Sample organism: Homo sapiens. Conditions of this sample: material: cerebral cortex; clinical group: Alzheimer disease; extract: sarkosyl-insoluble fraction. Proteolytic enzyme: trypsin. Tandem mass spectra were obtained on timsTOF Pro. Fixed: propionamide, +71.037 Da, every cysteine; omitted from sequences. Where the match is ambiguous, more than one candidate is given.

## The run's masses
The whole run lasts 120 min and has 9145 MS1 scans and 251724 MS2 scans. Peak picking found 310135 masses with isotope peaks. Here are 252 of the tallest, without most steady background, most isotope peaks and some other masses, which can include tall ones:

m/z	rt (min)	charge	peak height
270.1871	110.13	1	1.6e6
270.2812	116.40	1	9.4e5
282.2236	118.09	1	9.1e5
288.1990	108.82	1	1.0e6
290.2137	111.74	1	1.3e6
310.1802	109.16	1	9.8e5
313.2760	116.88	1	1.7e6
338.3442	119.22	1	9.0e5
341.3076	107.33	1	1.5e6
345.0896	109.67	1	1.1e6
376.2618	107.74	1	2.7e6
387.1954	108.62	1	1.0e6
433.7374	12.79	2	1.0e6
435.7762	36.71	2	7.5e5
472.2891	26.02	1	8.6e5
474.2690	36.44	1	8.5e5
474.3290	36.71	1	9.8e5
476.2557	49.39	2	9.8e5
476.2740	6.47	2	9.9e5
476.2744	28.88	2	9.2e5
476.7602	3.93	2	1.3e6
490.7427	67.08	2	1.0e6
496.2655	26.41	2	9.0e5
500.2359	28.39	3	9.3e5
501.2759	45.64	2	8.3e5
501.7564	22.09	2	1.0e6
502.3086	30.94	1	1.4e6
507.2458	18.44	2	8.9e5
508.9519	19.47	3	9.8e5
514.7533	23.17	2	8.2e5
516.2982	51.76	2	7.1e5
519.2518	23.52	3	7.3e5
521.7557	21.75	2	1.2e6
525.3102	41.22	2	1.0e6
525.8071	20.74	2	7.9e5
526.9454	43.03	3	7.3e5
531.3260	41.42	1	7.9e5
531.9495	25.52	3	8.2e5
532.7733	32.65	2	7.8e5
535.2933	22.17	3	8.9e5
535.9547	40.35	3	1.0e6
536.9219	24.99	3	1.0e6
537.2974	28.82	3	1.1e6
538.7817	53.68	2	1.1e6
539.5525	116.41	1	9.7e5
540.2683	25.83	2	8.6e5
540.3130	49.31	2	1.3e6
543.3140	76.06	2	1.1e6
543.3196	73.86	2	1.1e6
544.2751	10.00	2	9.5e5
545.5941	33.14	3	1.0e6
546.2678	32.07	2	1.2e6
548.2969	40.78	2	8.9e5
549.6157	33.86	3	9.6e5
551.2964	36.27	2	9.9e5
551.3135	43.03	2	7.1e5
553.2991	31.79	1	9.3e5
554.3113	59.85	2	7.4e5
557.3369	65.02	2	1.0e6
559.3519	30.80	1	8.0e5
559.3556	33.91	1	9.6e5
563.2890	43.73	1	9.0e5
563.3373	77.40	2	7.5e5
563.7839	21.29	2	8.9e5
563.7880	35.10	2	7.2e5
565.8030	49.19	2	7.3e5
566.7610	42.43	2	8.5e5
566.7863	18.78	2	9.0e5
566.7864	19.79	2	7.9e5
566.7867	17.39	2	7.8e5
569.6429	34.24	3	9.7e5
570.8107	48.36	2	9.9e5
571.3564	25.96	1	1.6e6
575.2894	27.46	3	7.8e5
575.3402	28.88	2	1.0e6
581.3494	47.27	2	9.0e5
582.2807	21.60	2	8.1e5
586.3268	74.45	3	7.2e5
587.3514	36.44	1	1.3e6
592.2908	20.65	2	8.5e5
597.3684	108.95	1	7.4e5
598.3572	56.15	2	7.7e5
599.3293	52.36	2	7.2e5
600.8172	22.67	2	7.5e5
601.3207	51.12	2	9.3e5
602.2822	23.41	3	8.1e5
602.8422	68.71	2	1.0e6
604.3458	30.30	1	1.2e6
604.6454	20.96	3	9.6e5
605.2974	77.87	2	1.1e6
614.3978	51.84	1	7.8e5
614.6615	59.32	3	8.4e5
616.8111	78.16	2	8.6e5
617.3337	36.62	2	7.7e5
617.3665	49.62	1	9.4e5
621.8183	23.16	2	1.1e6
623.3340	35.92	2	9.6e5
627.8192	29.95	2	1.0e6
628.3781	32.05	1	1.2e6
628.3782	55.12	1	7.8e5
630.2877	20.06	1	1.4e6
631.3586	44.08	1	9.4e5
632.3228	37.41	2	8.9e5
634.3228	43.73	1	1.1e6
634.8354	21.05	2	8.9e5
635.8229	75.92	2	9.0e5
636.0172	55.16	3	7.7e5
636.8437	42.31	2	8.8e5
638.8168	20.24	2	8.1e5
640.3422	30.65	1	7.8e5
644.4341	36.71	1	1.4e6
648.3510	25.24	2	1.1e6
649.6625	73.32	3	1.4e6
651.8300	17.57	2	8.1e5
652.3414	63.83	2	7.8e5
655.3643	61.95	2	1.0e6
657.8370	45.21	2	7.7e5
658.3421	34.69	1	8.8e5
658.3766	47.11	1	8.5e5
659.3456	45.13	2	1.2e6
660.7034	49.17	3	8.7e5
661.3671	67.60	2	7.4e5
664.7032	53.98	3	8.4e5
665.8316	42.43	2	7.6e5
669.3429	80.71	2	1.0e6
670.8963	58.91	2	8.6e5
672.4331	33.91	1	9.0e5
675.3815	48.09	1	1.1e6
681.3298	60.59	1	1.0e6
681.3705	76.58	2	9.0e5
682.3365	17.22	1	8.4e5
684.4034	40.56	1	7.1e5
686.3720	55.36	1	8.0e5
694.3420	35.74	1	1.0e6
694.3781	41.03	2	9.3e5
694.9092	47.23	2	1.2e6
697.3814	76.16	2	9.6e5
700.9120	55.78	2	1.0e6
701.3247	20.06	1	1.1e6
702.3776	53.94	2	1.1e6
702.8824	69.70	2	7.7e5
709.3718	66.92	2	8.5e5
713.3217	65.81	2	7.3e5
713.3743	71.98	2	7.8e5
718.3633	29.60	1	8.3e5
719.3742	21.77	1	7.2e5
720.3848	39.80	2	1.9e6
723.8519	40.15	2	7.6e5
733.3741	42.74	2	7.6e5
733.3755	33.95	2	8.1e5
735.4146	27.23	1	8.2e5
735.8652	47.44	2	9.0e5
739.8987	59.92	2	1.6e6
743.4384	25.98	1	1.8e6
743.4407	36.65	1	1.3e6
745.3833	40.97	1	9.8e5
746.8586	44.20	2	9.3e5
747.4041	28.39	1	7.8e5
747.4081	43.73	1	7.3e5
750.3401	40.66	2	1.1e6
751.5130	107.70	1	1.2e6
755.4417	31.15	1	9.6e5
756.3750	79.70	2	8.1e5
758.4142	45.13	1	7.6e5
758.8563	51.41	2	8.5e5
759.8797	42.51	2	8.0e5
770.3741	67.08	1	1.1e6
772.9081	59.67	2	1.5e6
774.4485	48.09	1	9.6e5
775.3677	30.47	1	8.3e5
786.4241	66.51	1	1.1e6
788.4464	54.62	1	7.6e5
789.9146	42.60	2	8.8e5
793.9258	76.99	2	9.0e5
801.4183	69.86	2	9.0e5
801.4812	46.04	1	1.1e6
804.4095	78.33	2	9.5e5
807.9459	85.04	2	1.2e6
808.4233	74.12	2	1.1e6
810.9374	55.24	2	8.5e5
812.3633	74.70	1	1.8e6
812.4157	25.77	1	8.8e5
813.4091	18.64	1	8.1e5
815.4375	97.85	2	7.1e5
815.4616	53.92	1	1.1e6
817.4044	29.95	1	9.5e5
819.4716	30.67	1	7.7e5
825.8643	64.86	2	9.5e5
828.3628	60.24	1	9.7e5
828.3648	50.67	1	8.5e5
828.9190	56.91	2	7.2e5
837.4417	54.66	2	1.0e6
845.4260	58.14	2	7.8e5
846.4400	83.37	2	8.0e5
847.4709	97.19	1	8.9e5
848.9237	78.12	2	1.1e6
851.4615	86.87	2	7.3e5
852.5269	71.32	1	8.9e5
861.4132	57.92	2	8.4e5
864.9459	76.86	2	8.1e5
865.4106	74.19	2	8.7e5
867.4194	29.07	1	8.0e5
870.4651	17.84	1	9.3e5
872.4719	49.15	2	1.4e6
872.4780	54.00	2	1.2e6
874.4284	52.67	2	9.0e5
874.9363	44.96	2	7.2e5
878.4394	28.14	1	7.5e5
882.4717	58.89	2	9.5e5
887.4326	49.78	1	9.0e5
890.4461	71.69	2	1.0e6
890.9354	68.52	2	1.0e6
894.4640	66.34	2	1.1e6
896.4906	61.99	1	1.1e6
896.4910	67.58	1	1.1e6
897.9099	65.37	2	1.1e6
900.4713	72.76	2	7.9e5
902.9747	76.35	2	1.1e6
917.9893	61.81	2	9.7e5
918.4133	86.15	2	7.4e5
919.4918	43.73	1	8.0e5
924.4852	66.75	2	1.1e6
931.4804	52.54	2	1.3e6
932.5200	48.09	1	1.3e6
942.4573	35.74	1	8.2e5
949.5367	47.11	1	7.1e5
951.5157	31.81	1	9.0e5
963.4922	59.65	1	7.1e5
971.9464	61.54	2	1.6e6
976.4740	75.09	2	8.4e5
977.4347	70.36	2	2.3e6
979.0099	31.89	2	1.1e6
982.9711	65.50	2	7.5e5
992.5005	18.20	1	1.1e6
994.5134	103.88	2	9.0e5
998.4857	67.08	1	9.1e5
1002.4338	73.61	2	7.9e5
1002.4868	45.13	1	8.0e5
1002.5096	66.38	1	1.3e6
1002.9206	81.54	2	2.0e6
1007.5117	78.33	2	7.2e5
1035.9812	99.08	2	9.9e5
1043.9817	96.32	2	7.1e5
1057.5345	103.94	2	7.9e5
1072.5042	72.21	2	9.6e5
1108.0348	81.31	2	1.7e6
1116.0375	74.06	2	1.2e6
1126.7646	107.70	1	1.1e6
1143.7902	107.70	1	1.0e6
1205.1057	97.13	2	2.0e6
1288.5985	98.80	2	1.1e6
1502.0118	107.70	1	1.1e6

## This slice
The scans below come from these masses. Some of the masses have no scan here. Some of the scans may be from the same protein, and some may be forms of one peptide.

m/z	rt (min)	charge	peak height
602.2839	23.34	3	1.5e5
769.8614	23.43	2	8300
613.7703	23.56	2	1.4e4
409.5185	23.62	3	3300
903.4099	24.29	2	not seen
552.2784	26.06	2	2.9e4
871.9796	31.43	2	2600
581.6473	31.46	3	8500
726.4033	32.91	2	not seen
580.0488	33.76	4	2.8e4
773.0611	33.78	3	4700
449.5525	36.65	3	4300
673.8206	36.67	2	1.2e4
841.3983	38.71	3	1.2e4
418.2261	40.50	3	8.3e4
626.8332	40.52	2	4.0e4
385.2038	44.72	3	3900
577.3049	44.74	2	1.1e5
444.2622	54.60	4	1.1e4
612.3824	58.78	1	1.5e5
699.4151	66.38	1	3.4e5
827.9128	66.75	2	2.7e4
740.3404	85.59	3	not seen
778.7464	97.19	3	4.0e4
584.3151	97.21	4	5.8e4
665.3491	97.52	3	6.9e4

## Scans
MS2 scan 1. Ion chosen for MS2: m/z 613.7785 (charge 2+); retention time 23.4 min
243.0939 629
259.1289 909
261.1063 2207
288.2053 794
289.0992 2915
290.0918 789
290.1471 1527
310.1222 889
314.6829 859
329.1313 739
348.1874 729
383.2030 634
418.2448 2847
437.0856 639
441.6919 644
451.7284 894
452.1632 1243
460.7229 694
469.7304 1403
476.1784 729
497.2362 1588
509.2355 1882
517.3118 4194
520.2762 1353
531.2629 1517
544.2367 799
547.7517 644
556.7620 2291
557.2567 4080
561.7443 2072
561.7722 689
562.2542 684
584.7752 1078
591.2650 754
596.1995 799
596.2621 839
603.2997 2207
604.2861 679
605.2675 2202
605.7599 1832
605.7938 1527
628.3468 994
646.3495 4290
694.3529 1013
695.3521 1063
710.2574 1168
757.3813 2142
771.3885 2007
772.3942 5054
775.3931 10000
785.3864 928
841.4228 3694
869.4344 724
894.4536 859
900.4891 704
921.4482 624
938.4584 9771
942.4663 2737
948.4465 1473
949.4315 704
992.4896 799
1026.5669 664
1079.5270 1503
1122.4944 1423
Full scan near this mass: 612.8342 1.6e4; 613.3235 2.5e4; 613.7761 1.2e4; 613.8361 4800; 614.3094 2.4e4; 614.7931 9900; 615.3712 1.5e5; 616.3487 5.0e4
Peak labels: 290.1471 -> y2 | 418.2448 -> y3 | 517.3118 -> y4 | 646.3495 -> y5 | 775.3931 -> y6 | 938.4584 -> y7 | 469.7304 -> y7++ | 556.7620 -> y8++ | 289.0992 -> b2 | 452.1632 -> b3 | 710.2574 -> b5 | 628.3468 -> y5-H2O | 757.3813 -> y6-H2O | 921.4482 -> y7-NH3 | 460.7229 -> y7-H2O++ | 547.7517 -> y8-H2O++ | 261.1063 -> a2 | 605.2675 -> precursor-NH3++
Proposed peptides: {"NCYEEVKDR": "confident, 99%"}

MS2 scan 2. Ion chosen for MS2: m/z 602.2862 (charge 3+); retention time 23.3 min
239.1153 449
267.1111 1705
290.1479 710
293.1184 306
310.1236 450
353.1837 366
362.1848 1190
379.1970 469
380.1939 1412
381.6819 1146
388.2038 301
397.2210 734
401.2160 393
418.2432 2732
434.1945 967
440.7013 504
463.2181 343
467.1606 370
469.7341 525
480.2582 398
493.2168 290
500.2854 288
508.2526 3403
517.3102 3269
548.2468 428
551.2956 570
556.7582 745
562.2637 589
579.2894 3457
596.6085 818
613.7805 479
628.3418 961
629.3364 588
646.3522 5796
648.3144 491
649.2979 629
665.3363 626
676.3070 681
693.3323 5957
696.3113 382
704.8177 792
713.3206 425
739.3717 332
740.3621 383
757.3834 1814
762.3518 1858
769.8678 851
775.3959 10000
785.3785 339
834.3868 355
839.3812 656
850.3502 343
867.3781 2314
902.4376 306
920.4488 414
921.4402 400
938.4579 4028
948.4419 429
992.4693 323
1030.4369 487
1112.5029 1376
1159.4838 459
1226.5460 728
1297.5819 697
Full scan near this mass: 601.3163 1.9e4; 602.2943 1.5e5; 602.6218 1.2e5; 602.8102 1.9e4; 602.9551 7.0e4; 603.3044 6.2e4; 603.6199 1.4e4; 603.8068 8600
Against scan 1, this peptide measures about 578.29 Da heavier. The peaks in common include scan 1's y2, y3, y4, y5, y6, y7, y7++ and y8++. Shifted by that mass: scan 1's b2 to 867.3781 (b7 here), b3 to 1030.4369 (b8 here).
Peak labels: 290.1479 -> y2 | 418.2432 -> y3 | 517.3102 -> y4 | 646.3522 -> y5 | 775.3959 -> y6 | 388.2038 -> y6++ | 938.4579 -> y7 | 469.7341 -> y7++ | 1112.5029 -> y8 | 556.7582 -> y8++ | 1226.5460 -> y9 | 613.7805 -> y9++ | 1297.5819 -> y10 | 649.2979 -> y10++ | 713.3206 -> y11++ | 769.8678 -> y12++ | 834.3868 -> y13++ | 267.1111 -> b2 | 380.1939 -> b3 | 508.2526 -> b4 | 579.2894 -> b5 | 693.3323 -> b6 | 867.3781 -> b7 | 434.1945 -> b7++ | 1030.4369 -> b8 | 1159.4838 -> b9 | 401.2160 -> y3-NH3 | 500.2854 -> y4-NH3 | 628.3418 -> y5-H2O | 757.3834 -> y6-H2O | 379.1970 -> y6-H2O++ | 920.4488 -> y7-H2O | 921.4402 -> y7-NH3 | 548.2468 -> y8-NH3++ | 704.8177 -> y11-NH3++ | 362.1848 -> b3-H2O | 562.2637 -> b5-NH3 | 676.3070 -> b6-NH3 | 850.3502 -> b7-NH3 | 239.1153 -> a2 | 480.2582 -> a4 | 551.2956 -> a5 | 665.3363 -> a6 | 839.3812 -> a7 | 596.6085 -> precursor-NH3+++ | 467.1606 -> int(CYE)
Proposed peptides: {"HELQANCYEEVKDR": "confident, 99%"}

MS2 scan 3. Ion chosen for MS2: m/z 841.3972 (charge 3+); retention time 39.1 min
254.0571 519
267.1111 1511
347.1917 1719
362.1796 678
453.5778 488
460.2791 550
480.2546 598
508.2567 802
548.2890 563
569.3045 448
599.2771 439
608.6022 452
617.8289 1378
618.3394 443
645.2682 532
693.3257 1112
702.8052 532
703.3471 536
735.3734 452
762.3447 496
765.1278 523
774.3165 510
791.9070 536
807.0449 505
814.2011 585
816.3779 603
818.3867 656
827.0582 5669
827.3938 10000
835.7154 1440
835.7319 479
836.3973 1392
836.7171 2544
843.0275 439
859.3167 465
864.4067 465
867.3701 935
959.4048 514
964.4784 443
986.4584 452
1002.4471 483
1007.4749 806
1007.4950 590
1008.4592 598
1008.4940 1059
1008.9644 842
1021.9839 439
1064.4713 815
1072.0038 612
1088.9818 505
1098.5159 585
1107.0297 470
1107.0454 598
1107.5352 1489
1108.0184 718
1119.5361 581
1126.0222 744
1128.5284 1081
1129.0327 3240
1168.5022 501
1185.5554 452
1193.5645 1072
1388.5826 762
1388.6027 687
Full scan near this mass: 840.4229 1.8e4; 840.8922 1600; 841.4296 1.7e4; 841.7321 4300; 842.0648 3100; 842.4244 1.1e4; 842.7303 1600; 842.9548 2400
Compared with scan 2, this peptide measures about 717.33 Da heavier. Recurring here: scan 2's b2, b4, b6 and b7. Shifted by that mass, divided by the ion's charge: scan 2's y2 to 1007.4749 (y8 here), y11++ to 1072.0038 (y17++ here), y12++ to 1128.5284 (y18++ here).
Peak labels: 347.1917 -> y3 | 460.2791 -> y4 | 735.3734 -> y6 | 1007.4749 -> y8 | 617.8289 -> y10++ | 1072.0038 -> y17++ | 1128.5284 -> y18++ | 267.1111 -> b2 | 508.2567 -> b4 | 693.3257 -> b6 | 867.3701 -> b7 | 1119.5361 -> y18-H2O++ | 362.1796 -> b3-H2O | 480.2546 -> a4 | 835.7154 -> precursor-NH3+++
Proposed peptides: {"HELQANCYEEVKDR[Deamidated]CTLAEK": "leaning, 65%", "HELQANCYEEVKDRCTLAEK picked at isotope +1": "doubtful, 5%"}

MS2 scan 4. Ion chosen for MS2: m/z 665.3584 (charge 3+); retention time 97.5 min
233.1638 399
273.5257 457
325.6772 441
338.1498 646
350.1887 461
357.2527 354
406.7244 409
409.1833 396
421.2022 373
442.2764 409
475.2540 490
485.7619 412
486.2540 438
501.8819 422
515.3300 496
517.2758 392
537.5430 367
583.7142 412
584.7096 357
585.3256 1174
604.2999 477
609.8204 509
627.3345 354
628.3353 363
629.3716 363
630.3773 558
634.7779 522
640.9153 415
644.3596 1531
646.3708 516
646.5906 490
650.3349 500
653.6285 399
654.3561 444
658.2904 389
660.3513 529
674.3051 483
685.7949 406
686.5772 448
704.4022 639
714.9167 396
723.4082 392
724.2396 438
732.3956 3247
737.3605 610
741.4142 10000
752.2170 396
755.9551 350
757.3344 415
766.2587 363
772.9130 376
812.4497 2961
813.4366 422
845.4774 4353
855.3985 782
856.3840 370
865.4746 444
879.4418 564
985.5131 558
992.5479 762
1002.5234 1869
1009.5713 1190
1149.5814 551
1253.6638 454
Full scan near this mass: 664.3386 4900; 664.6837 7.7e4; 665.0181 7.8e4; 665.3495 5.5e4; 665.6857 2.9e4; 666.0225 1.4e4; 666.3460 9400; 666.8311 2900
Peak labels: 357.2527 -> y3 | 644.3596 -> y6 | 741.4142 -> y7 | 812.4497 -> y8 | 406.7244 -> y8++ | 1002.5234 -> y9 | 1149.5814 -> y10 | 486.2540 -> b4 | 585.3256 -> b5 | 732.3956 -> b6 | 845.4774 -> b7 | 992.5479 -> b8 | 1253.6638 -> b10 | 627.3345 -> b10++ | 723.4082 -> y7-H2O | 985.5131 -> y9-NH3 | 704.4022 -> a6 | 338.1498 -> int(FW[Trp->Kynurenin]) | 475.2540 -> int(DLVF)
Proposed peptides: {"KEDLVFIFW[Trp->Kynurenin]APESAPLK": "fairly confident, 90%"}

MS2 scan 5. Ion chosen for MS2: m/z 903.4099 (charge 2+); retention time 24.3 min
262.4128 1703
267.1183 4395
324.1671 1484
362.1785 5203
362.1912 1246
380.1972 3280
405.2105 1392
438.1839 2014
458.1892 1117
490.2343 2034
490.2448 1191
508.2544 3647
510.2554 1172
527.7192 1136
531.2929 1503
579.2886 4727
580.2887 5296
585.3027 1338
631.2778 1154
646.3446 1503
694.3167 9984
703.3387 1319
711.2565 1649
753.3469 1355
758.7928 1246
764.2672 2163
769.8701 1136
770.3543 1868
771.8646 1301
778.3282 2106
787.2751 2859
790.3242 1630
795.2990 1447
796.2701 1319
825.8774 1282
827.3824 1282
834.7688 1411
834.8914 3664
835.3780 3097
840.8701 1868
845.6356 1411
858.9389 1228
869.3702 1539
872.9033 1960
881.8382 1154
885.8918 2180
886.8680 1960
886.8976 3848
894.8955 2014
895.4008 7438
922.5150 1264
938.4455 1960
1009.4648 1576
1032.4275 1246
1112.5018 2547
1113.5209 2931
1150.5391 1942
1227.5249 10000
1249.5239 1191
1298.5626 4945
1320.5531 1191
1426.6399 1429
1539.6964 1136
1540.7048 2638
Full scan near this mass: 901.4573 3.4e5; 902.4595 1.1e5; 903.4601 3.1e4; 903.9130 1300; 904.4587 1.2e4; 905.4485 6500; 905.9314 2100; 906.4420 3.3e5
Compared with scan 2, the neutral mass is about 0.97 Da heavier. The peaks in common include scan 2's b3, b4, b5, y5, y7 and y8. Moved by the same mass, divided by the ion's charge: that scan's b6 to 694.3167, y9 to 1227.5249, y10 to 1298.5626, y12++ to 770.3543.
Peak labels: 646.3446 -> y5 | 938.4455 -> y7 | 1112.5018 -> y8 | 1227.5249 -> y9 | 1298.5626 -> y10 | 1426.6399 -> y11 | 1539.6964 -> y12 | 770.3543 -> y12++ | 834.8914 -> y13++ | 380.1972 -> b3 | 508.2544 -> b4 | 579.2886 -> b5 | 694.3167 -> b6 | 825.8774 -> y13-H2O++ | 362.1785 -> b3-H2O | 490.2448 -> b4-H2O | 894.8955 -> precursor-NH3++
Proposed peptides: {"HELQAN[Deamidated]CYEEVKDR": "confident, 99%"}

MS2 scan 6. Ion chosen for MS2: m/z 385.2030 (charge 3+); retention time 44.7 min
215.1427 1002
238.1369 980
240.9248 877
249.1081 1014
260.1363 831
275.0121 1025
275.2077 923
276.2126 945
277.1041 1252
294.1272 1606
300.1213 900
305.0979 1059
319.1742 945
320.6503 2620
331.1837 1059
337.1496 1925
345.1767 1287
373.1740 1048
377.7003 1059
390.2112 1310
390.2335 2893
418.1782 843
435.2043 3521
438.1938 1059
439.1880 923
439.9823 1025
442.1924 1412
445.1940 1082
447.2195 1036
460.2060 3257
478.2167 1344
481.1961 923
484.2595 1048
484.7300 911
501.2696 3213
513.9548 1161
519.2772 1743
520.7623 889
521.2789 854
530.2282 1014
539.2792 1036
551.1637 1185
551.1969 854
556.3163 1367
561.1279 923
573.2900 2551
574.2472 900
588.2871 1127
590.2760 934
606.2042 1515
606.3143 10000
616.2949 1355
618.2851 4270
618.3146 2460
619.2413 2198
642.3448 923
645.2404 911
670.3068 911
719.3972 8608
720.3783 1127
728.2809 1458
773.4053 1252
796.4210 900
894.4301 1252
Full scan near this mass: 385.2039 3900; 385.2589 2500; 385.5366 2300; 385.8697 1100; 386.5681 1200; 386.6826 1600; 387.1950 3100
Peak labels: 275.2077 -> y2 | 390.2335 -> y3 | 519.2772 -> y4 | 606.3143 -> y5 | 719.3972 -> y6 | 447.2195 -> y7++ | 520.7623 -> y8++ | 435.2043 -> b3 | 501.2696 -> y4-H2O | 588.2871 -> y5-H2O | 373.1740 -> int(EDK) | 445.1940 -> int(LSED) | 460.2060 -> int(SEDK)
Proposed peptides: {"LFCLSEDKK": "confident, 99%"}

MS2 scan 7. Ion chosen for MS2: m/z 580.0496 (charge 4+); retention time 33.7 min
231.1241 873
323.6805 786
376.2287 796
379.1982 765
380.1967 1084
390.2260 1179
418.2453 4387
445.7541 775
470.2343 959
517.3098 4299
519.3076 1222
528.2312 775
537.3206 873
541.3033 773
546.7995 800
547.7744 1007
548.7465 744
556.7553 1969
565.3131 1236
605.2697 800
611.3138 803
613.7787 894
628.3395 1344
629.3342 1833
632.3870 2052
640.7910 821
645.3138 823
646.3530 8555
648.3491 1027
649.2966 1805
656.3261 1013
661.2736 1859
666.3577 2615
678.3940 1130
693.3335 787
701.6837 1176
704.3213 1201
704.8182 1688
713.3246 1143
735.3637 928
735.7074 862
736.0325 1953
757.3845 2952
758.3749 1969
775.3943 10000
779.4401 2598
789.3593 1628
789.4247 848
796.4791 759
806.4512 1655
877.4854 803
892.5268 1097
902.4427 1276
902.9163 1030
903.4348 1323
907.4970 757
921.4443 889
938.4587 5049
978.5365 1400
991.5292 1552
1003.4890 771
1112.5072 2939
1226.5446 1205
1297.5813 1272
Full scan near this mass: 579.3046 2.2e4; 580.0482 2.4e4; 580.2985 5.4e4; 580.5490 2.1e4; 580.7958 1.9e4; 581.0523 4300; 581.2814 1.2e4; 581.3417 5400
Against scan 2, this peptide measures about 512.33 Da heavier. The peaks in common include scan 2's y7, y8, y8++, y9, y9++, y10, y10++ and y11++. Moved by the same mass: scan 2's b2 to 779.4401 (b7 here), b3 to 892.5268 (b8 here).
Peak labels: 418.2453 -> y3 | 517.3098 -> y4 | 646.3530 -> y5 | 323.6805 -> y5++ | 775.3943 -> y6 | 938.4587 -> y7 | 1112.5072 -> y8 | 556.7553 -> y8++ | 1226.5446 -> y9 | 613.7787 -> y9++ | 1297.5813 -> y10 | 649.2966 -> y10++ | 713.3246 -> y11++ | 902.9163 -> y14++ | 701.6837 -> y17+++ | 735.3637 -> y18+++ | 779.4401 -> b7 | 390.2260 -> b7++ | 892.5268 -> b8 | 628.3395 -> y5-H2O | 757.3845 -> y6-H2O | 758.3749 -> y6-NH3 | 379.1982 -> y6-H2O++ | 605.2697 -> y9-NH3++ | 640.7910 -> y10-NH3++ | 704.3213 -> y11-H2O++ | 704.8182 -> y11-NH3++ | 632.3870 -> b6-H2O
Proposed peptides: {"LTGIKHELQANCYEEVKDR": "confident, 99%"}

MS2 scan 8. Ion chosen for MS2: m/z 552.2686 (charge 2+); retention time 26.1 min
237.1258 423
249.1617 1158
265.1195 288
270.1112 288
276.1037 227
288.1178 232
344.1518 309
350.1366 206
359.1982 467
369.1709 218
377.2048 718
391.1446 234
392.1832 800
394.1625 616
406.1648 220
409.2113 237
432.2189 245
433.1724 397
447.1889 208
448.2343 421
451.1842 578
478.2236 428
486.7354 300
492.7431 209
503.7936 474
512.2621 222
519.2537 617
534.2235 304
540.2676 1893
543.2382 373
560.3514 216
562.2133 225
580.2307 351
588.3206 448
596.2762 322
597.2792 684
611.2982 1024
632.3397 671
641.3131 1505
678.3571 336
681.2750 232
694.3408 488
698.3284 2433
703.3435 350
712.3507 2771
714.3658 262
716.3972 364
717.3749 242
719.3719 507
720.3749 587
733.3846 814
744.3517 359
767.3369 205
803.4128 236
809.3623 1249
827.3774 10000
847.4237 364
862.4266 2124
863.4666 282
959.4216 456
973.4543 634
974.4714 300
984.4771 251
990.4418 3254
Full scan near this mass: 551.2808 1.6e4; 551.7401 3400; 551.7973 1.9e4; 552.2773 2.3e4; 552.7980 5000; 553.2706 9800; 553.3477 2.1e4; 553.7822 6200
Peak labels: 377.2048 -> y3 | 540.2676 -> y4 | 641.3131 -> y5 | 712.3507 -> y6 | 827.3774 -> y7 | 990.4418 -> y8 | 392.1832 -> b3 | 694.3408 -> y6-H2O | 809.3623 -> y7-H2O | 249.1617 -> a2 | 237.1258 -> int(TY-CO) | 265.1195 -> int(TY) | 288.1178 -> int(DAT) | 350.1366 -> int(YDA) | 394.1625 -> int(TYE) | 451.1842 -> int(YDAT)
Proposed peptides: {"LYDATYETK": "confident, 99%"}

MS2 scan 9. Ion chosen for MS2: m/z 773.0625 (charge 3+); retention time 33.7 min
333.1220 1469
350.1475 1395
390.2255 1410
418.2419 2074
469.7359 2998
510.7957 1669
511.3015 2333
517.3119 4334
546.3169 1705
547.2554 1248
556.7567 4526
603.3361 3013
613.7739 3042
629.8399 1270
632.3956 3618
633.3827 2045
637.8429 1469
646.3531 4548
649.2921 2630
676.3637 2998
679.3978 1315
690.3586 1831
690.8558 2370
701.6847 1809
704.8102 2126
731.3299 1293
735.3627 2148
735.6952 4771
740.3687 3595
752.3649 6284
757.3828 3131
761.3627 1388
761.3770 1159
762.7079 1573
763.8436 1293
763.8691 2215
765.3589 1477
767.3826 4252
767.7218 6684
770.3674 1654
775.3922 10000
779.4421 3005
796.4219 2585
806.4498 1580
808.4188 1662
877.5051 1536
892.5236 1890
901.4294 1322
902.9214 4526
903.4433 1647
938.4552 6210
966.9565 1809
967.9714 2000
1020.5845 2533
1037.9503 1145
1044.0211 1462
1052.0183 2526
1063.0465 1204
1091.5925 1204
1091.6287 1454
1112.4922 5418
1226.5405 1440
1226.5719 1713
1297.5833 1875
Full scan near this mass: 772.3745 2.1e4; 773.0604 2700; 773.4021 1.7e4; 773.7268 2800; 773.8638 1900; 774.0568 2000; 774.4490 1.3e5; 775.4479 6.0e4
Same neutral mass as scan 7, at another charge and at about the same time. Shared peaks include scan 7's y8++, y9, y9++, y10, y10++, y14++, y17+++ and y18+++.
Peak labels: 418.2419 -> y3 | 517.3119 -> y4 | 646.3531 -> y5 | 775.3922 -> y6 | 938.4552 -> y7 | 469.7359 -> y7++ | 1112.4922 -> y8 | 556.7567 -> y8++ | 1226.5405 -> y9 | 613.7739 -> y9++ | 1297.5833 -> y10 | 649.2921 -> y10++ | 902.9214 -> y14++ | 966.9565 -> y15++ | 1052.0183 -> y17++ | 701.6847 -> y17+++ | 735.3627 -> y18+++ | 779.4421 -> b7 | 390.2255 -> b7++ | 892.5236 -> b8 | 1020.5845 -> b9 | 510.7957 -> b9++ | 1091.6287 -> b10 | 546.3169 -> b10++ | 603.3361 -> b11++ | 690.3586 -> b12++ | 757.3828 -> y6-H2O | 704.8102 -> y11-NH3++ | 761.3627 -> y12-NH3++ | 632.3956 -> b6-H2O | 633.3827 -> b6-NH3 | 767.3826 -> precursor-NH3+++ | 690.8558 -> b12++ isotope | 735.6952 -> y18+++ isotope | 767.7218 -> precursor-NH3+++ isotope
Proposed peptides: {"LTGIKHELQANCYEEVKDR": "confident, 99%"}

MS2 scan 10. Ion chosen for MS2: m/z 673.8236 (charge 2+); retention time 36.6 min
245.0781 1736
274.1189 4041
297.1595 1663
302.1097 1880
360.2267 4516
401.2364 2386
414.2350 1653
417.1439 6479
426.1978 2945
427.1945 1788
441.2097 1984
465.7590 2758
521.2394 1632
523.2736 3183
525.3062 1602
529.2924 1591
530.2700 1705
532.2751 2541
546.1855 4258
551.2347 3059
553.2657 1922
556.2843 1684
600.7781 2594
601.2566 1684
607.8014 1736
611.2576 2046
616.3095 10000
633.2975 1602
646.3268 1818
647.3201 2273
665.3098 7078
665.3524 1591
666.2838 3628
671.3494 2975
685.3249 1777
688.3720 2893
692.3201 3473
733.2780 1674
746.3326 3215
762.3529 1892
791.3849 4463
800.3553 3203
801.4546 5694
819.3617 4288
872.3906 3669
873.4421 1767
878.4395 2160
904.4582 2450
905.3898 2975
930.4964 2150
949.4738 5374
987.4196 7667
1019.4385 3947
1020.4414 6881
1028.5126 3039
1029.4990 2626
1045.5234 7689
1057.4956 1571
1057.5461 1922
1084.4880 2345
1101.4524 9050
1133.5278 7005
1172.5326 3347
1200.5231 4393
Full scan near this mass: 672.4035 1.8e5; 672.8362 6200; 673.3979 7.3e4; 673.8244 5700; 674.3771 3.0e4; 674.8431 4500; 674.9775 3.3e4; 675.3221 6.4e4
Peak labels: 360.2267 -> y3 | 532.2751 -> y5 | 688.3720 -> y6 | 801.4546 -> y7 | 401.2364 -> y7++ | 930.4964 -> y8 | 465.7590 -> y8++ | 1045.5234 -> y9 | 523.2736 -> y9++ | 616.3095 -> y10++ | 302.1097 -> b2 | 417.1439 -> b3 | 546.1855 -> b4 | 872.3906 -> b7 | 987.4196 -> b8 | 1101.4524 -> b9 | 551.2347 -> b9++ | 1200.5231 -> b10 | 600.7781 -> b10++ | 671.3494 -> y6-NH3 | 1028.5126 -> y9-NH3 | 607.8014 -> y10-NH3++ | 274.1189 -> a2 | 1172.5326 -> a10 | 665.3098 -> precursor-NH3++ | 245.0781 -> int(DE)
Proposed peptides: {"DWDEIRGDNVK": "confident, 99%"}

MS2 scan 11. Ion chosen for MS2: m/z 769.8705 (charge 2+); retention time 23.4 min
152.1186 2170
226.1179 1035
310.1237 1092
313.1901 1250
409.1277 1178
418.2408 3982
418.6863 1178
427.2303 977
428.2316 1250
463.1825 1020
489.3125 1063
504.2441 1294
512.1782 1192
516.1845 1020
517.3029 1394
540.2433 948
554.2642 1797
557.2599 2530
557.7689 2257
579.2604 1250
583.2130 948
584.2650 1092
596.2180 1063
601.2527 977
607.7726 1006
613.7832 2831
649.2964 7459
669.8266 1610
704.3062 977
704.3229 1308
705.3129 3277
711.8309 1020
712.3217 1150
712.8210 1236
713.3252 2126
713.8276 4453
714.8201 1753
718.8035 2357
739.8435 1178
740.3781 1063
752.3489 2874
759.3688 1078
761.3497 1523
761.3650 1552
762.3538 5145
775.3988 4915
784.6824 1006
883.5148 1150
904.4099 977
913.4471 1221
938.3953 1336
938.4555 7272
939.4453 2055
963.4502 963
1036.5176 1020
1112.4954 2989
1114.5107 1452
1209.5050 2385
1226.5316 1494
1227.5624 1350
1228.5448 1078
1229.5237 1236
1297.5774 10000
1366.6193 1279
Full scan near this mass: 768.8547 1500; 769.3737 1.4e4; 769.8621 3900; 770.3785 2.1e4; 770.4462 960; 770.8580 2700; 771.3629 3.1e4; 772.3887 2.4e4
Against scan 2, the neutral mass is about 266.11 Da lighter. Recurring here: scan 2's y6, y7, y8, y9, y9++, y10, y10++ and y11++. Shifted by that mass: that scan's b6 to 427.2303 (b4 here).
Peak labels: 418.2408 -> y3 | 517.3029 -> y4 | 775.3988 -> y6 | 938.4555 -> y7 | 1112.4954 -> y8 | 1226.5316 -> y9 | 613.7832 -> y9++ | 1297.5774 -> y10 | 649.2964 -> y10++ | 713.3252 -> y11++ | 313.1901 -> b3 | 427.2303 -> b4 | 1209.5050 -> y9-NH3 | 704.3229 -> y11-H2O++ | 761.3497 -> precursor-NH3++
Proposed peptides: {"LQANCYEEVKDR": "confident, 99%"}

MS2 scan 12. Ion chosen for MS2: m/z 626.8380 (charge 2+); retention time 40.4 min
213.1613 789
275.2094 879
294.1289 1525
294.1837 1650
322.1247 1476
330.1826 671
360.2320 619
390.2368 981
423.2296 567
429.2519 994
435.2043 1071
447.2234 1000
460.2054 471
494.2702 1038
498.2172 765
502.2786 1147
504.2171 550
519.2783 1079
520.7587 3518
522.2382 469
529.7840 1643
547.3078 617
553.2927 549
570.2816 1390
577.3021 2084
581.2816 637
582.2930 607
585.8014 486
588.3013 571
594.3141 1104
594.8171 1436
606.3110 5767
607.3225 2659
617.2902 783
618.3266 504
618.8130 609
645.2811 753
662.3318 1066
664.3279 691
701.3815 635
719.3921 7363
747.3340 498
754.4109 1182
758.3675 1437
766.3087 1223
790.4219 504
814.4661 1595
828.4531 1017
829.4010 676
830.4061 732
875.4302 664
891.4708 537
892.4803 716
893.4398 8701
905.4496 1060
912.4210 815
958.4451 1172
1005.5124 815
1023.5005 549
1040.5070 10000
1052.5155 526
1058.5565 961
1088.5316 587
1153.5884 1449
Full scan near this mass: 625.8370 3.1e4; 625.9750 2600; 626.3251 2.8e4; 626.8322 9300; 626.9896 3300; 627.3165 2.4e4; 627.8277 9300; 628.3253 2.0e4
Against scan 6, this peptide measures about 99.07 Da heavier. Shared peaks include scan 6's y2, y3, y4, y5, y6, y7++ and y8++.
Peak labels: 275.2094 -> y2 | 390.2368 -> y3 | 519.2783 -> y4 | 606.3110 -> y5 | 719.3921 -> y6 | 893.4398 -> y7 | 447.2234 -> y7++ | 1040.5070 -> y8 | 520.7587 -> y8++ | 1153.5884 -> y9 | 577.3021 -> y9++ | 213.1613 -> b2 | 360.2320 -> b3 | 588.3013 -> y5-H2O | 701.3815 -> y6-H2O | 875.4302 -> y7-H2O | 1023.5005 -> y8-NH3 | 1088.5316 -> b9-H2O | 618.3266 -> precursor-NH3++ | 294.1289 -> int(FC-CO) | 322.1247 -> int(FC) | 435.2043 -> int(LFC) | 460.2054 -> int(SEDK) | 504.2171 -> int(CLSE) | 522.2382 -> int(FCLS)
Proposed peptides: {"VLFCLSEDKK": "confident, 99%"}

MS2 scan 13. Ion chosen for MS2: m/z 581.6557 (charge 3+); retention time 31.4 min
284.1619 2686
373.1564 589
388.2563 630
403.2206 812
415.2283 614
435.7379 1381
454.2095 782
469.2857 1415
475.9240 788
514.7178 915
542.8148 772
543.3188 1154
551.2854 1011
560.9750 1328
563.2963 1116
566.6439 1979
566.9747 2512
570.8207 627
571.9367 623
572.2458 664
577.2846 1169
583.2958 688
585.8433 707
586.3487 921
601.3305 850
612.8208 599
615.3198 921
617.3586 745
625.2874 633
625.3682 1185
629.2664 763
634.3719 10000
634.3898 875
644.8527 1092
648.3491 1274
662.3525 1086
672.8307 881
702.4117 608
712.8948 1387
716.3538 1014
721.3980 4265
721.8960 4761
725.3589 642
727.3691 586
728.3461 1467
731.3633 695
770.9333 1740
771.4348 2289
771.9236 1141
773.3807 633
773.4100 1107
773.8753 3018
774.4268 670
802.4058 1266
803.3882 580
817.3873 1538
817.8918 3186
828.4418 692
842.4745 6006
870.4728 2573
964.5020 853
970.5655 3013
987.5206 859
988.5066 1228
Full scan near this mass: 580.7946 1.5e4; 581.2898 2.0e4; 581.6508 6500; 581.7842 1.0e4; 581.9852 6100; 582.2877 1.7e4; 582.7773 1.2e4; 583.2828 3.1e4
Peak labels: 388.2563 -> y4 | 617.3586 -> y6 | 842.4745 -> y8 | 970.5655 -> y9 | 585.8433 -> y11++ | 634.3719 -> y12++ | 721.3980 -> y13++ | 770.9333 -> y14++ | 773.3807 -> b7 | 625.3682 -> y12-H2O++ | 712.8948 -> y13-NH3++ | 284.1619 -> b3-H2O | 373.1564 -> int(CPT) | 586.3487 -> y11++ isotope | 721.8960 -> y13++ isotope | 771.4348 -> y14++ isotope
Proposed peptides: {"TTVCPTVKPQTQGLAK": "confident, 99%"}

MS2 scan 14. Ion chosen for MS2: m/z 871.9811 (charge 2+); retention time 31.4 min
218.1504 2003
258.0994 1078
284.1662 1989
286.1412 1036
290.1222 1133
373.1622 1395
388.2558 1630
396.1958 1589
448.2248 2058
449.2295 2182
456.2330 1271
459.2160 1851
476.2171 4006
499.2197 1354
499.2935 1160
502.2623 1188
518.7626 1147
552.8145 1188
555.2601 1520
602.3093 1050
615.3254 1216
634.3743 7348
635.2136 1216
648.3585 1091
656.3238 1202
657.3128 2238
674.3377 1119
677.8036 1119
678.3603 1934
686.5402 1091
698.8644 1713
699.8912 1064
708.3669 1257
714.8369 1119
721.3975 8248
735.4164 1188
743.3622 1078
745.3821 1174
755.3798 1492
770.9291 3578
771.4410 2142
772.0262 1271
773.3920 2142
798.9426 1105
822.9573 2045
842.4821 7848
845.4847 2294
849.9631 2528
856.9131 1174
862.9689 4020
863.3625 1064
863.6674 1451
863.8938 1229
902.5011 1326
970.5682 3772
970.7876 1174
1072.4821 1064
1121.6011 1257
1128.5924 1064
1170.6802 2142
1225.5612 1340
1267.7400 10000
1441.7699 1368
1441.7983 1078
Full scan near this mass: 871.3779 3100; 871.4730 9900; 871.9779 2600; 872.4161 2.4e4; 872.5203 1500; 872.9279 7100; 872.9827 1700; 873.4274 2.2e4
Same neutral mass as scan 13, in a different charge state and at about the same time. Shared peaks include scan 13's b7, y4, y8, y9, y12++, y13++ and y14++.
Peak labels: 218.1504 -> y2 | 388.2558 -> y4 | 842.4821 -> y8 | 970.5682 -> y9 | 1170.6802 -> y11 | 1267.7400 -> y12 | 634.3743 -> y12++ | 1441.7699 -> y13 | 721.3975 -> y13++ | 770.9291 -> y14++ | 476.2171 -> b4 | 773.3920 -> b7 | 678.3603 -> b12++ | 499.2935 -> y5-NH3 | 555.2601 -> b5-H2O | 755.3798 -> b7-H2O | 448.2248 -> a4 | 862.9689 -> precursor-H2O++
Proposed peptides: {"TTVCPTVKPQTQGLAK": "confident, 99%"}

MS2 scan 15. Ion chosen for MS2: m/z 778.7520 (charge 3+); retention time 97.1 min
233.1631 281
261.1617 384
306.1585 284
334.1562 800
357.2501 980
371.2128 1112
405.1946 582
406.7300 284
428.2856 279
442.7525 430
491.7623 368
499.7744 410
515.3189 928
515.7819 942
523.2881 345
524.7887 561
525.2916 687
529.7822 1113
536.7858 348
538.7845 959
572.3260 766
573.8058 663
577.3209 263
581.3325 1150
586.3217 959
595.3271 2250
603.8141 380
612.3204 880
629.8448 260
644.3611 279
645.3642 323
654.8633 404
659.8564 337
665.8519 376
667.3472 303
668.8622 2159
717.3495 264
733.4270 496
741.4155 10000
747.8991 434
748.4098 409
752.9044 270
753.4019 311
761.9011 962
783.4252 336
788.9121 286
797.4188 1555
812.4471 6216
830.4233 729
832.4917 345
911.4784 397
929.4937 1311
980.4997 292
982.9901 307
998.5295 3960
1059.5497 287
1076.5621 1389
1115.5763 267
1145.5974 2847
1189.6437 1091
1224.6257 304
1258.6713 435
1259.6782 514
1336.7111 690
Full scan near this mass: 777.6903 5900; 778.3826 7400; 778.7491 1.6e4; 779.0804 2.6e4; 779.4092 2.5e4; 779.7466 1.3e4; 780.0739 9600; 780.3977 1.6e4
Compared with scan 4, the neutral mass is about 340.18 Da heavier. The peaks in common include that scan's y3, y6, y7, y8 and y8++. Shifted by that mass, divided by the ion's charge: that scan's b10++ to 797.4188 (b13++ here).
Peak labels: 357.2501 -> y3 | 428.2856 -> y4 | 515.3189 -> y5 | 644.3611 -> y6 | 741.4155 -> y7 | 371.2128 -> y7++ | 812.4471 -> y8 | 406.7300 -> y8++ | 998.5295 -> y9 | 499.7744 -> y9++ | 1145.5974 -> y10 | 1258.6713 -> y11 | 629.8448 -> y11++ | 752.9044 -> y13++ | 717.3495 -> b6 | 830.4233 -> b7 | 929.4937 -> b8 | 1076.5621 -> b9 | 538.7845 -> b9++ | 1189.6437 -> b10 | 595.3271 -> b10++ | 1336.7111 -> b11 | 668.8622 -> b11++ | 761.9011 -> b12++ | 797.4188 -> b13++ | 911.4784 -> b8-H2O | 529.7822 -> b9-H2O++ | 586.3217 -> b10-H2O++ | 659.8564 -> b11-H2O++ | 788.9121 -> b13-NH3++ | 980.4997 -> b17-H2O++ | 233.1631 -> int(FI-CO) | 261.1617 -> int(FI) | 306.1585 -> int(FW-CO) | 334.1562 -> int(FW) | 405.1946 -> int(FWA) | 753.4019 -> y13++ isotope | 1259.6782 -> y11 isotope
Proposed peptides: {"ESKKEDLVFIFWAPESAPLK": "confident, 99%"}

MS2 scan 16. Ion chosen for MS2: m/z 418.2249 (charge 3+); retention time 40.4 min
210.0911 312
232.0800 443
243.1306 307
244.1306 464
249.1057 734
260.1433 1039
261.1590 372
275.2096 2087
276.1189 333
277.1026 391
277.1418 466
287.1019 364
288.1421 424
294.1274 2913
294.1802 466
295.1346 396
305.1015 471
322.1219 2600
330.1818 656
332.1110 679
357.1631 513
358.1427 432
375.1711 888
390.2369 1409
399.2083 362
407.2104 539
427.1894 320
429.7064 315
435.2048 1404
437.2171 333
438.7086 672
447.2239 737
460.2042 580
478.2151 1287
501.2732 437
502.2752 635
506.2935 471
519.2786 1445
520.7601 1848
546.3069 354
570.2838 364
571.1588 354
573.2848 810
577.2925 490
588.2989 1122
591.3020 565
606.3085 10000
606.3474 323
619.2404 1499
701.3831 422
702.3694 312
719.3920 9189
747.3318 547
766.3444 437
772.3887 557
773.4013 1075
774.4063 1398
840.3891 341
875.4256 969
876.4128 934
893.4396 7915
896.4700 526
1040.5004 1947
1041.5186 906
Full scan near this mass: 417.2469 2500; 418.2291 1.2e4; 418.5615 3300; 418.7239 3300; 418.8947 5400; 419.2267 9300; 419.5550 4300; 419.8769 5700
The same neutral mass as scan 12, at another charge and at about the same time. Shared peaks include scan 12's y4, y5, y6, y7, y7++, y8, y8++ and y9++.
Peak labels: 275.2096 -> y2 | 390.2369 -> y3 | 519.2786 -> y4 | 260.1433 -> y4++ | 606.3085 -> y5 | 719.3920 -> y6 | 893.4396 -> y7 | 447.2239 -> y7++ | 1040.5004 -> y8 | 520.7601 -> y8++ | 577.2925 -> y9++ | 501.2732 -> y4-H2O | 588.2989 -> y5-H2O | 701.3831 -> y6-H2O | 702.3694 -> y6-NH3 | 875.4256 -> y7-H2O | 876.4128 -> y7-NH3 | 438.7086 -> y7-NH3++ | 244.1306 -> int(DK) | 261.1590 -> int(LF) | 294.1274 -> int(FC-CO) | 322.1219 -> int(FC) | 332.1110 -> int(SED) | 375.1711 -> int(CLS) | 435.2048 -> int(LFC) | 460.2042 -> int(SEDK)
Proposed peptides: {"VLFCLSEDKK": "confident, 99%"}

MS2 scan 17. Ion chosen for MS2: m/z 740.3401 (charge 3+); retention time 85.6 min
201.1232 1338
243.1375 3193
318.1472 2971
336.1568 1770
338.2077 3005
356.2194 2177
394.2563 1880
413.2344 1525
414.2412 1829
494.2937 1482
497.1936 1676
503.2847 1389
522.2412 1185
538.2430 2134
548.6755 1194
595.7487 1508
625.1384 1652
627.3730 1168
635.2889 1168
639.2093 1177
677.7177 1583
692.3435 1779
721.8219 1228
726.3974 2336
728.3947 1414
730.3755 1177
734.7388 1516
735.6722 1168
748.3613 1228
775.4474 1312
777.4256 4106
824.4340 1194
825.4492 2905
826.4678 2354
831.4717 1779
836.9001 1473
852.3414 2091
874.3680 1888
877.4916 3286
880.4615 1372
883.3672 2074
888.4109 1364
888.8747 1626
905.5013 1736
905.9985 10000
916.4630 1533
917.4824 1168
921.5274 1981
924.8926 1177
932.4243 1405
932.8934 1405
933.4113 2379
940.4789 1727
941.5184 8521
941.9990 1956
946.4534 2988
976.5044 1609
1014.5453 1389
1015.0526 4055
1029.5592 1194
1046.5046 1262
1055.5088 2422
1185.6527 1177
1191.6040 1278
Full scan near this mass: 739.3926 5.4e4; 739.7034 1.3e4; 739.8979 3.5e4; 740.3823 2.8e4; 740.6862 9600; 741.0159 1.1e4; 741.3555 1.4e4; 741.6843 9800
Peak labels: nothing assigned
Proposed peptides: no reliable match

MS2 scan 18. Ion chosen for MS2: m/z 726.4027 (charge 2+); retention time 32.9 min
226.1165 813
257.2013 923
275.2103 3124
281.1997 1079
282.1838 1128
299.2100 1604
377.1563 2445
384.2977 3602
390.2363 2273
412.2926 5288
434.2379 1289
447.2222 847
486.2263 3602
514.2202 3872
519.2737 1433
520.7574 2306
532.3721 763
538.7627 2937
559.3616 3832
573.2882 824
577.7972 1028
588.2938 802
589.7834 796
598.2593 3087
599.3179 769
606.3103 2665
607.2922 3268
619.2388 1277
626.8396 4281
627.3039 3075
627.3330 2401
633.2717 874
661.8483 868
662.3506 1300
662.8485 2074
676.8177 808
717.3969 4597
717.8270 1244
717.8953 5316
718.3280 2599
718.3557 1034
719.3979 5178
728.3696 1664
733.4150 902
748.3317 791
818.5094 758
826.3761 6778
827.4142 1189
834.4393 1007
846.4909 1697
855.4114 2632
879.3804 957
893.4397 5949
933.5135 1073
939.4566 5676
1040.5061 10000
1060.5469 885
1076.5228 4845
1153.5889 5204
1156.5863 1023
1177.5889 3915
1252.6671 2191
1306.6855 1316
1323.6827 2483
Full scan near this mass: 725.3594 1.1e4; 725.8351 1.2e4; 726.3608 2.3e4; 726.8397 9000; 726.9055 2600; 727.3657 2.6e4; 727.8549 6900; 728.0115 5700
Relative to scan 12, this peptide measures about 199.13 Da heavier. Shared peaks include scan 12's y4, y5, y6, y7, y7++, y8, y8++ and y9. Moved by the same mass: scan 12's b2 to 412.2926 (b4 here), b3 to 559.3616 (b5 here).
Peak labels: 275.2103 -> y2 | 390.2363 -> y3 | 519.2737 -> y4 | 606.3103 -> y5 | 719.3979 -> y6 | 893.4397 -> y7 | 447.2222 -> y7++ | 1040.5061 -> y8 | 520.7574 -> y8++ | 1153.5889 -> y9 | 1252.6671 -> y10 | 626.8396 -> y10++ | 1323.6827 -> y11 | 662.3506 -> y11++ | 299.2100 -> b3 | 412.2926 -> b4 | 559.3616 -> b5 | 733.4150 -> b6 | 846.4909 -> b7 | 933.5135 -> b8 | 1177.5889 -> b10 | 588.2938 -> y5-H2O | 1306.6855 -> y11-NH3 | 281.1997 -> b3-H2O | 282.1838 -> b3-NH3 | 384.2977 -> a4 | 717.3969 -> precursor-H2O++ | 717.8953 -> precursor-NH3++ | 662.8485 -> y11++ isotope
Proposed peptides: {"KAVLFCLSEDKK": "confident, 99%"}

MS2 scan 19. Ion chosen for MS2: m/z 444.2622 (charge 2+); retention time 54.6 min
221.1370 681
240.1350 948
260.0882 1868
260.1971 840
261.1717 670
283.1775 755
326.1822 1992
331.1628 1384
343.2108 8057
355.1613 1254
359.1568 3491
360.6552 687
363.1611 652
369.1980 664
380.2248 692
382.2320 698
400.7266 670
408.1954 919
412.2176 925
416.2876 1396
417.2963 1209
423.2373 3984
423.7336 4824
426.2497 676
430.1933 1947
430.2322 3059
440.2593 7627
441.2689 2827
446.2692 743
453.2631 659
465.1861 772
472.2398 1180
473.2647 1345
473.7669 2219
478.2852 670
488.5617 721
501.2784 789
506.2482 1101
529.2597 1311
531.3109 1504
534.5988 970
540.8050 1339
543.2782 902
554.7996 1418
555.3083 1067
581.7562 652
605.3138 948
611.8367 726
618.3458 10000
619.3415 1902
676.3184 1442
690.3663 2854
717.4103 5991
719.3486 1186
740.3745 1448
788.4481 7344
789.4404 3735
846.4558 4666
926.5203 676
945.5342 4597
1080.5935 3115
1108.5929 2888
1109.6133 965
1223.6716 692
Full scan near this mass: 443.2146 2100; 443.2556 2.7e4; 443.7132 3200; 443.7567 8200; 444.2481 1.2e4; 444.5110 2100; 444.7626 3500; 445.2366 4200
Peak labels: 260.1971 -> y2 | 416.2876 -> y4 | 531.3109 -> y5 | 618.3458 -> y6 | 717.4103 -> y7 | 788.4481 -> y8 | 472.2398 -> b5 | 529.2597 -> b6 | 260.0882 -> int(SDG) | 359.1568 -> int(VSDG)
Proposed peptides: {"VAVSDGVIK": "confident, 99%"}

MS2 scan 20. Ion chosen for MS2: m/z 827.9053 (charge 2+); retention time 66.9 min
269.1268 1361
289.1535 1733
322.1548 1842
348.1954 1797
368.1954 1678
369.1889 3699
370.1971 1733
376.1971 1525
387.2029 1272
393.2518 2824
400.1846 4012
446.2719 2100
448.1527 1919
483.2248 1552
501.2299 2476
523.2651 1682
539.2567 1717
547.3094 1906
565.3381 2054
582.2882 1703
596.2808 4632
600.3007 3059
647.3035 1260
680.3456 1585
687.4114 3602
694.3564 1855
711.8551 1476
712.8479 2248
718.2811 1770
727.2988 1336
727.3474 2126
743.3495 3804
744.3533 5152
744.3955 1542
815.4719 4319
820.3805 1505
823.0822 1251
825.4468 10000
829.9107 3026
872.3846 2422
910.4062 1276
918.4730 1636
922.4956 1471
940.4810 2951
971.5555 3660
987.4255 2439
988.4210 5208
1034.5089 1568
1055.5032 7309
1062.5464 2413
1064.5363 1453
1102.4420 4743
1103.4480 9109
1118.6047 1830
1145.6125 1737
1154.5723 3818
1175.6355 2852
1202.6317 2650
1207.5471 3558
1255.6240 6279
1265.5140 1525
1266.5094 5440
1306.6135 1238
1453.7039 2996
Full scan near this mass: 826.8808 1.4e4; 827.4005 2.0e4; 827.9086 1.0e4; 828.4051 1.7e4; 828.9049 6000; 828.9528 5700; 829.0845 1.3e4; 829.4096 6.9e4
Peak labels: 393.2518 -> y3 | 565.3381 -> y5 | 825.4468 -> y7 | 940.4810 -> y8 | 1055.5032 -> y9 | 1154.5723 -> y10 | 1255.6240 -> y11 | 400.1846 -> b4 | 501.2299 -> b5 | 600.3007 -> b6 | 711.8551 -> y13-H2O++ | 483.2248 -> b5-H2O | 582.2882 -> b6-H2O | 348.1954 -> int(TFV)
Proposed peptides: {"DVGQTVDDPYATFVK": "confident, 99%"}

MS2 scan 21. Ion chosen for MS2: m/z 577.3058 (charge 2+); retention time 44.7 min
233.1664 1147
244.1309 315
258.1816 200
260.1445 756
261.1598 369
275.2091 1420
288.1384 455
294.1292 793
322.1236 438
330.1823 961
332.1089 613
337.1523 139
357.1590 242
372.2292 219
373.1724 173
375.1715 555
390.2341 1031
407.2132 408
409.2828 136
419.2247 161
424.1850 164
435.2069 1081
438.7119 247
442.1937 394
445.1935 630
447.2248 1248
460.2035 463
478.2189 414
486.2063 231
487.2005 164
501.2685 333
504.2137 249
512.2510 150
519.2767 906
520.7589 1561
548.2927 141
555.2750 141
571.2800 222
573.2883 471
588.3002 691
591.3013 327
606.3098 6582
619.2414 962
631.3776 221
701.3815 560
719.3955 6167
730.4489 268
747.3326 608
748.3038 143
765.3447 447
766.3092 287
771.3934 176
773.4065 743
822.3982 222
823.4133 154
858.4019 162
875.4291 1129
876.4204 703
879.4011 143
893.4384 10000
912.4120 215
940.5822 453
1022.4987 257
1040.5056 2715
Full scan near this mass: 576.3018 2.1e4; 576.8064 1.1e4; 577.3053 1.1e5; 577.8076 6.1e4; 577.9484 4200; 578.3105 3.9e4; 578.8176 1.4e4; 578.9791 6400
The same neutral mass as scan 6, at another charge and at about the same time. The peaks in common include that scan's b3, y2, y3, y4, y5, y6, y7++ and y8++.
Peak labels: 275.2091 -> y2 | 390.2341 -> y3 | 519.2767 -> y4 | 260.1445 -> y4++ | 606.3098 -> y5 | 719.3955 -> y6 | 893.4384 -> y7 | 447.2248 -> y7++ | 1040.5056 -> y8 | 520.7589 -> y8++ | 261.1598 -> b2 | 435.2069 -> b3 | 548.2927 -> b4 | 879.4011 -> b7 | 258.1816 -> y2-NH3 | 372.2292 -> y3-H2O | 501.2685 -> y4-H2O | 588.3002 -> y5-H2O | 701.3815 -> y6-H2O | 875.4291 -> y7-H2O | 876.4204 -> y7-NH3 | 438.7119 -> y7-NH3++ | 1022.4987 -> y8-H2O | 512.2510 -> y8-NH3++ | 233.1664 -> a2 | 407.2132 -> a3 | 244.1309 -> int(DK) | 288.1384 -> int(CL) | 294.1292 -> int(FC-CO) | 322.1236 -> int(FC) | 332.1089 -> int(SED) | 357.1590 -> int(CLS-H2O) | 373.1724 -> int(EDK) | 375.1715 -> int(CLS) | 445.1935 -> int(LSED) | 460.2035 -> int(SEDK) | 504.2137 -> int(CLSE)
Proposed peptides: {"LFCLSEDKK": "confident, 99%"}

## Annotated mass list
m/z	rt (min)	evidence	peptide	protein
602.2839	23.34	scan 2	HELQANCYEEVKDR	CFL1
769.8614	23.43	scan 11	LQANCYEEVKDR	CFL1
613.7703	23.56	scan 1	NCYEEVKDR	CFL1
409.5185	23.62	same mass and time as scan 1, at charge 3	NCYEEVKDR	CFL1
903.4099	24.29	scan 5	HELQAN[Deamidated]CYEEVKDR	CFL1
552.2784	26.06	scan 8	LYDATYETK	CFL1 (or a close relative)
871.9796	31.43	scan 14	TTVCPTVKPQTQGLAK	YES1
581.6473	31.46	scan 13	TTVCPTVKPQTQGLAK	YES1
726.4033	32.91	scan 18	KAVLFCLSEDKK	CFL1
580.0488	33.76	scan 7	LTGIKHELQANCYEEVKDR	CFL1
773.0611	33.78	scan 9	LTGIKHELQANCYEEVKDR	CFL1
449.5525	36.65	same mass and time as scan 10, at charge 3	DWDEIRGDNVK	YES1
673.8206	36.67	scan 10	DWDEIRGDNVK	YES1
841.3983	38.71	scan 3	HELQANCYEEVKDR[Deamidated]CTLAEK (uncertain)	CFL1, if the peptide is right
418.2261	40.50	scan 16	VLFCLSEDKK	CFL1
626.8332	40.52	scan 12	VLFCLSEDKK	CFL1
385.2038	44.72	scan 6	LFCLSEDKK	CFL1
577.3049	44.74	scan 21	LFCLSEDKK	CFL1
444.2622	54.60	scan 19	VAVSDGVIK	CFL1
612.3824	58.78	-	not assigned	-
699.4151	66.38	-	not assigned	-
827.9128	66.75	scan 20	DVGQTVDDPYATFVK	CFL1
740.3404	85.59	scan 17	not assigned	-
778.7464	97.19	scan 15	ESKKEDLVFIFWAPESAPLK	CFL1 (or a close relative)
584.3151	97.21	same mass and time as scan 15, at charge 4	ESKKEDLVFIFWAPESAPLK	CFL1 (or a close relative)
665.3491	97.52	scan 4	KEDLVFIFW[Trp->Kynurenin]APESAPLK	CFL1 (or a close relative)

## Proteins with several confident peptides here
- Scans 1, 2, 4, 5, 6, 7, 8, 9, 11, 12, 15, 16, 18, 19, 20 and 21: 12 peptides of Cofilin-1 (CFL1, P23528). These scans cover residues 5-13, 34-45, 59-73, 84-112 and 128-146 of its 166 residues. 3 of the peptides could also come from a close relative. Scan 3 may belong here too.
- Scans 10, 13 and 14: 2 peptides of Tyrosine-protein kinase Yes (YES1, P07947). These scans cover residues 200-210 and 252-267 of its 543 residues.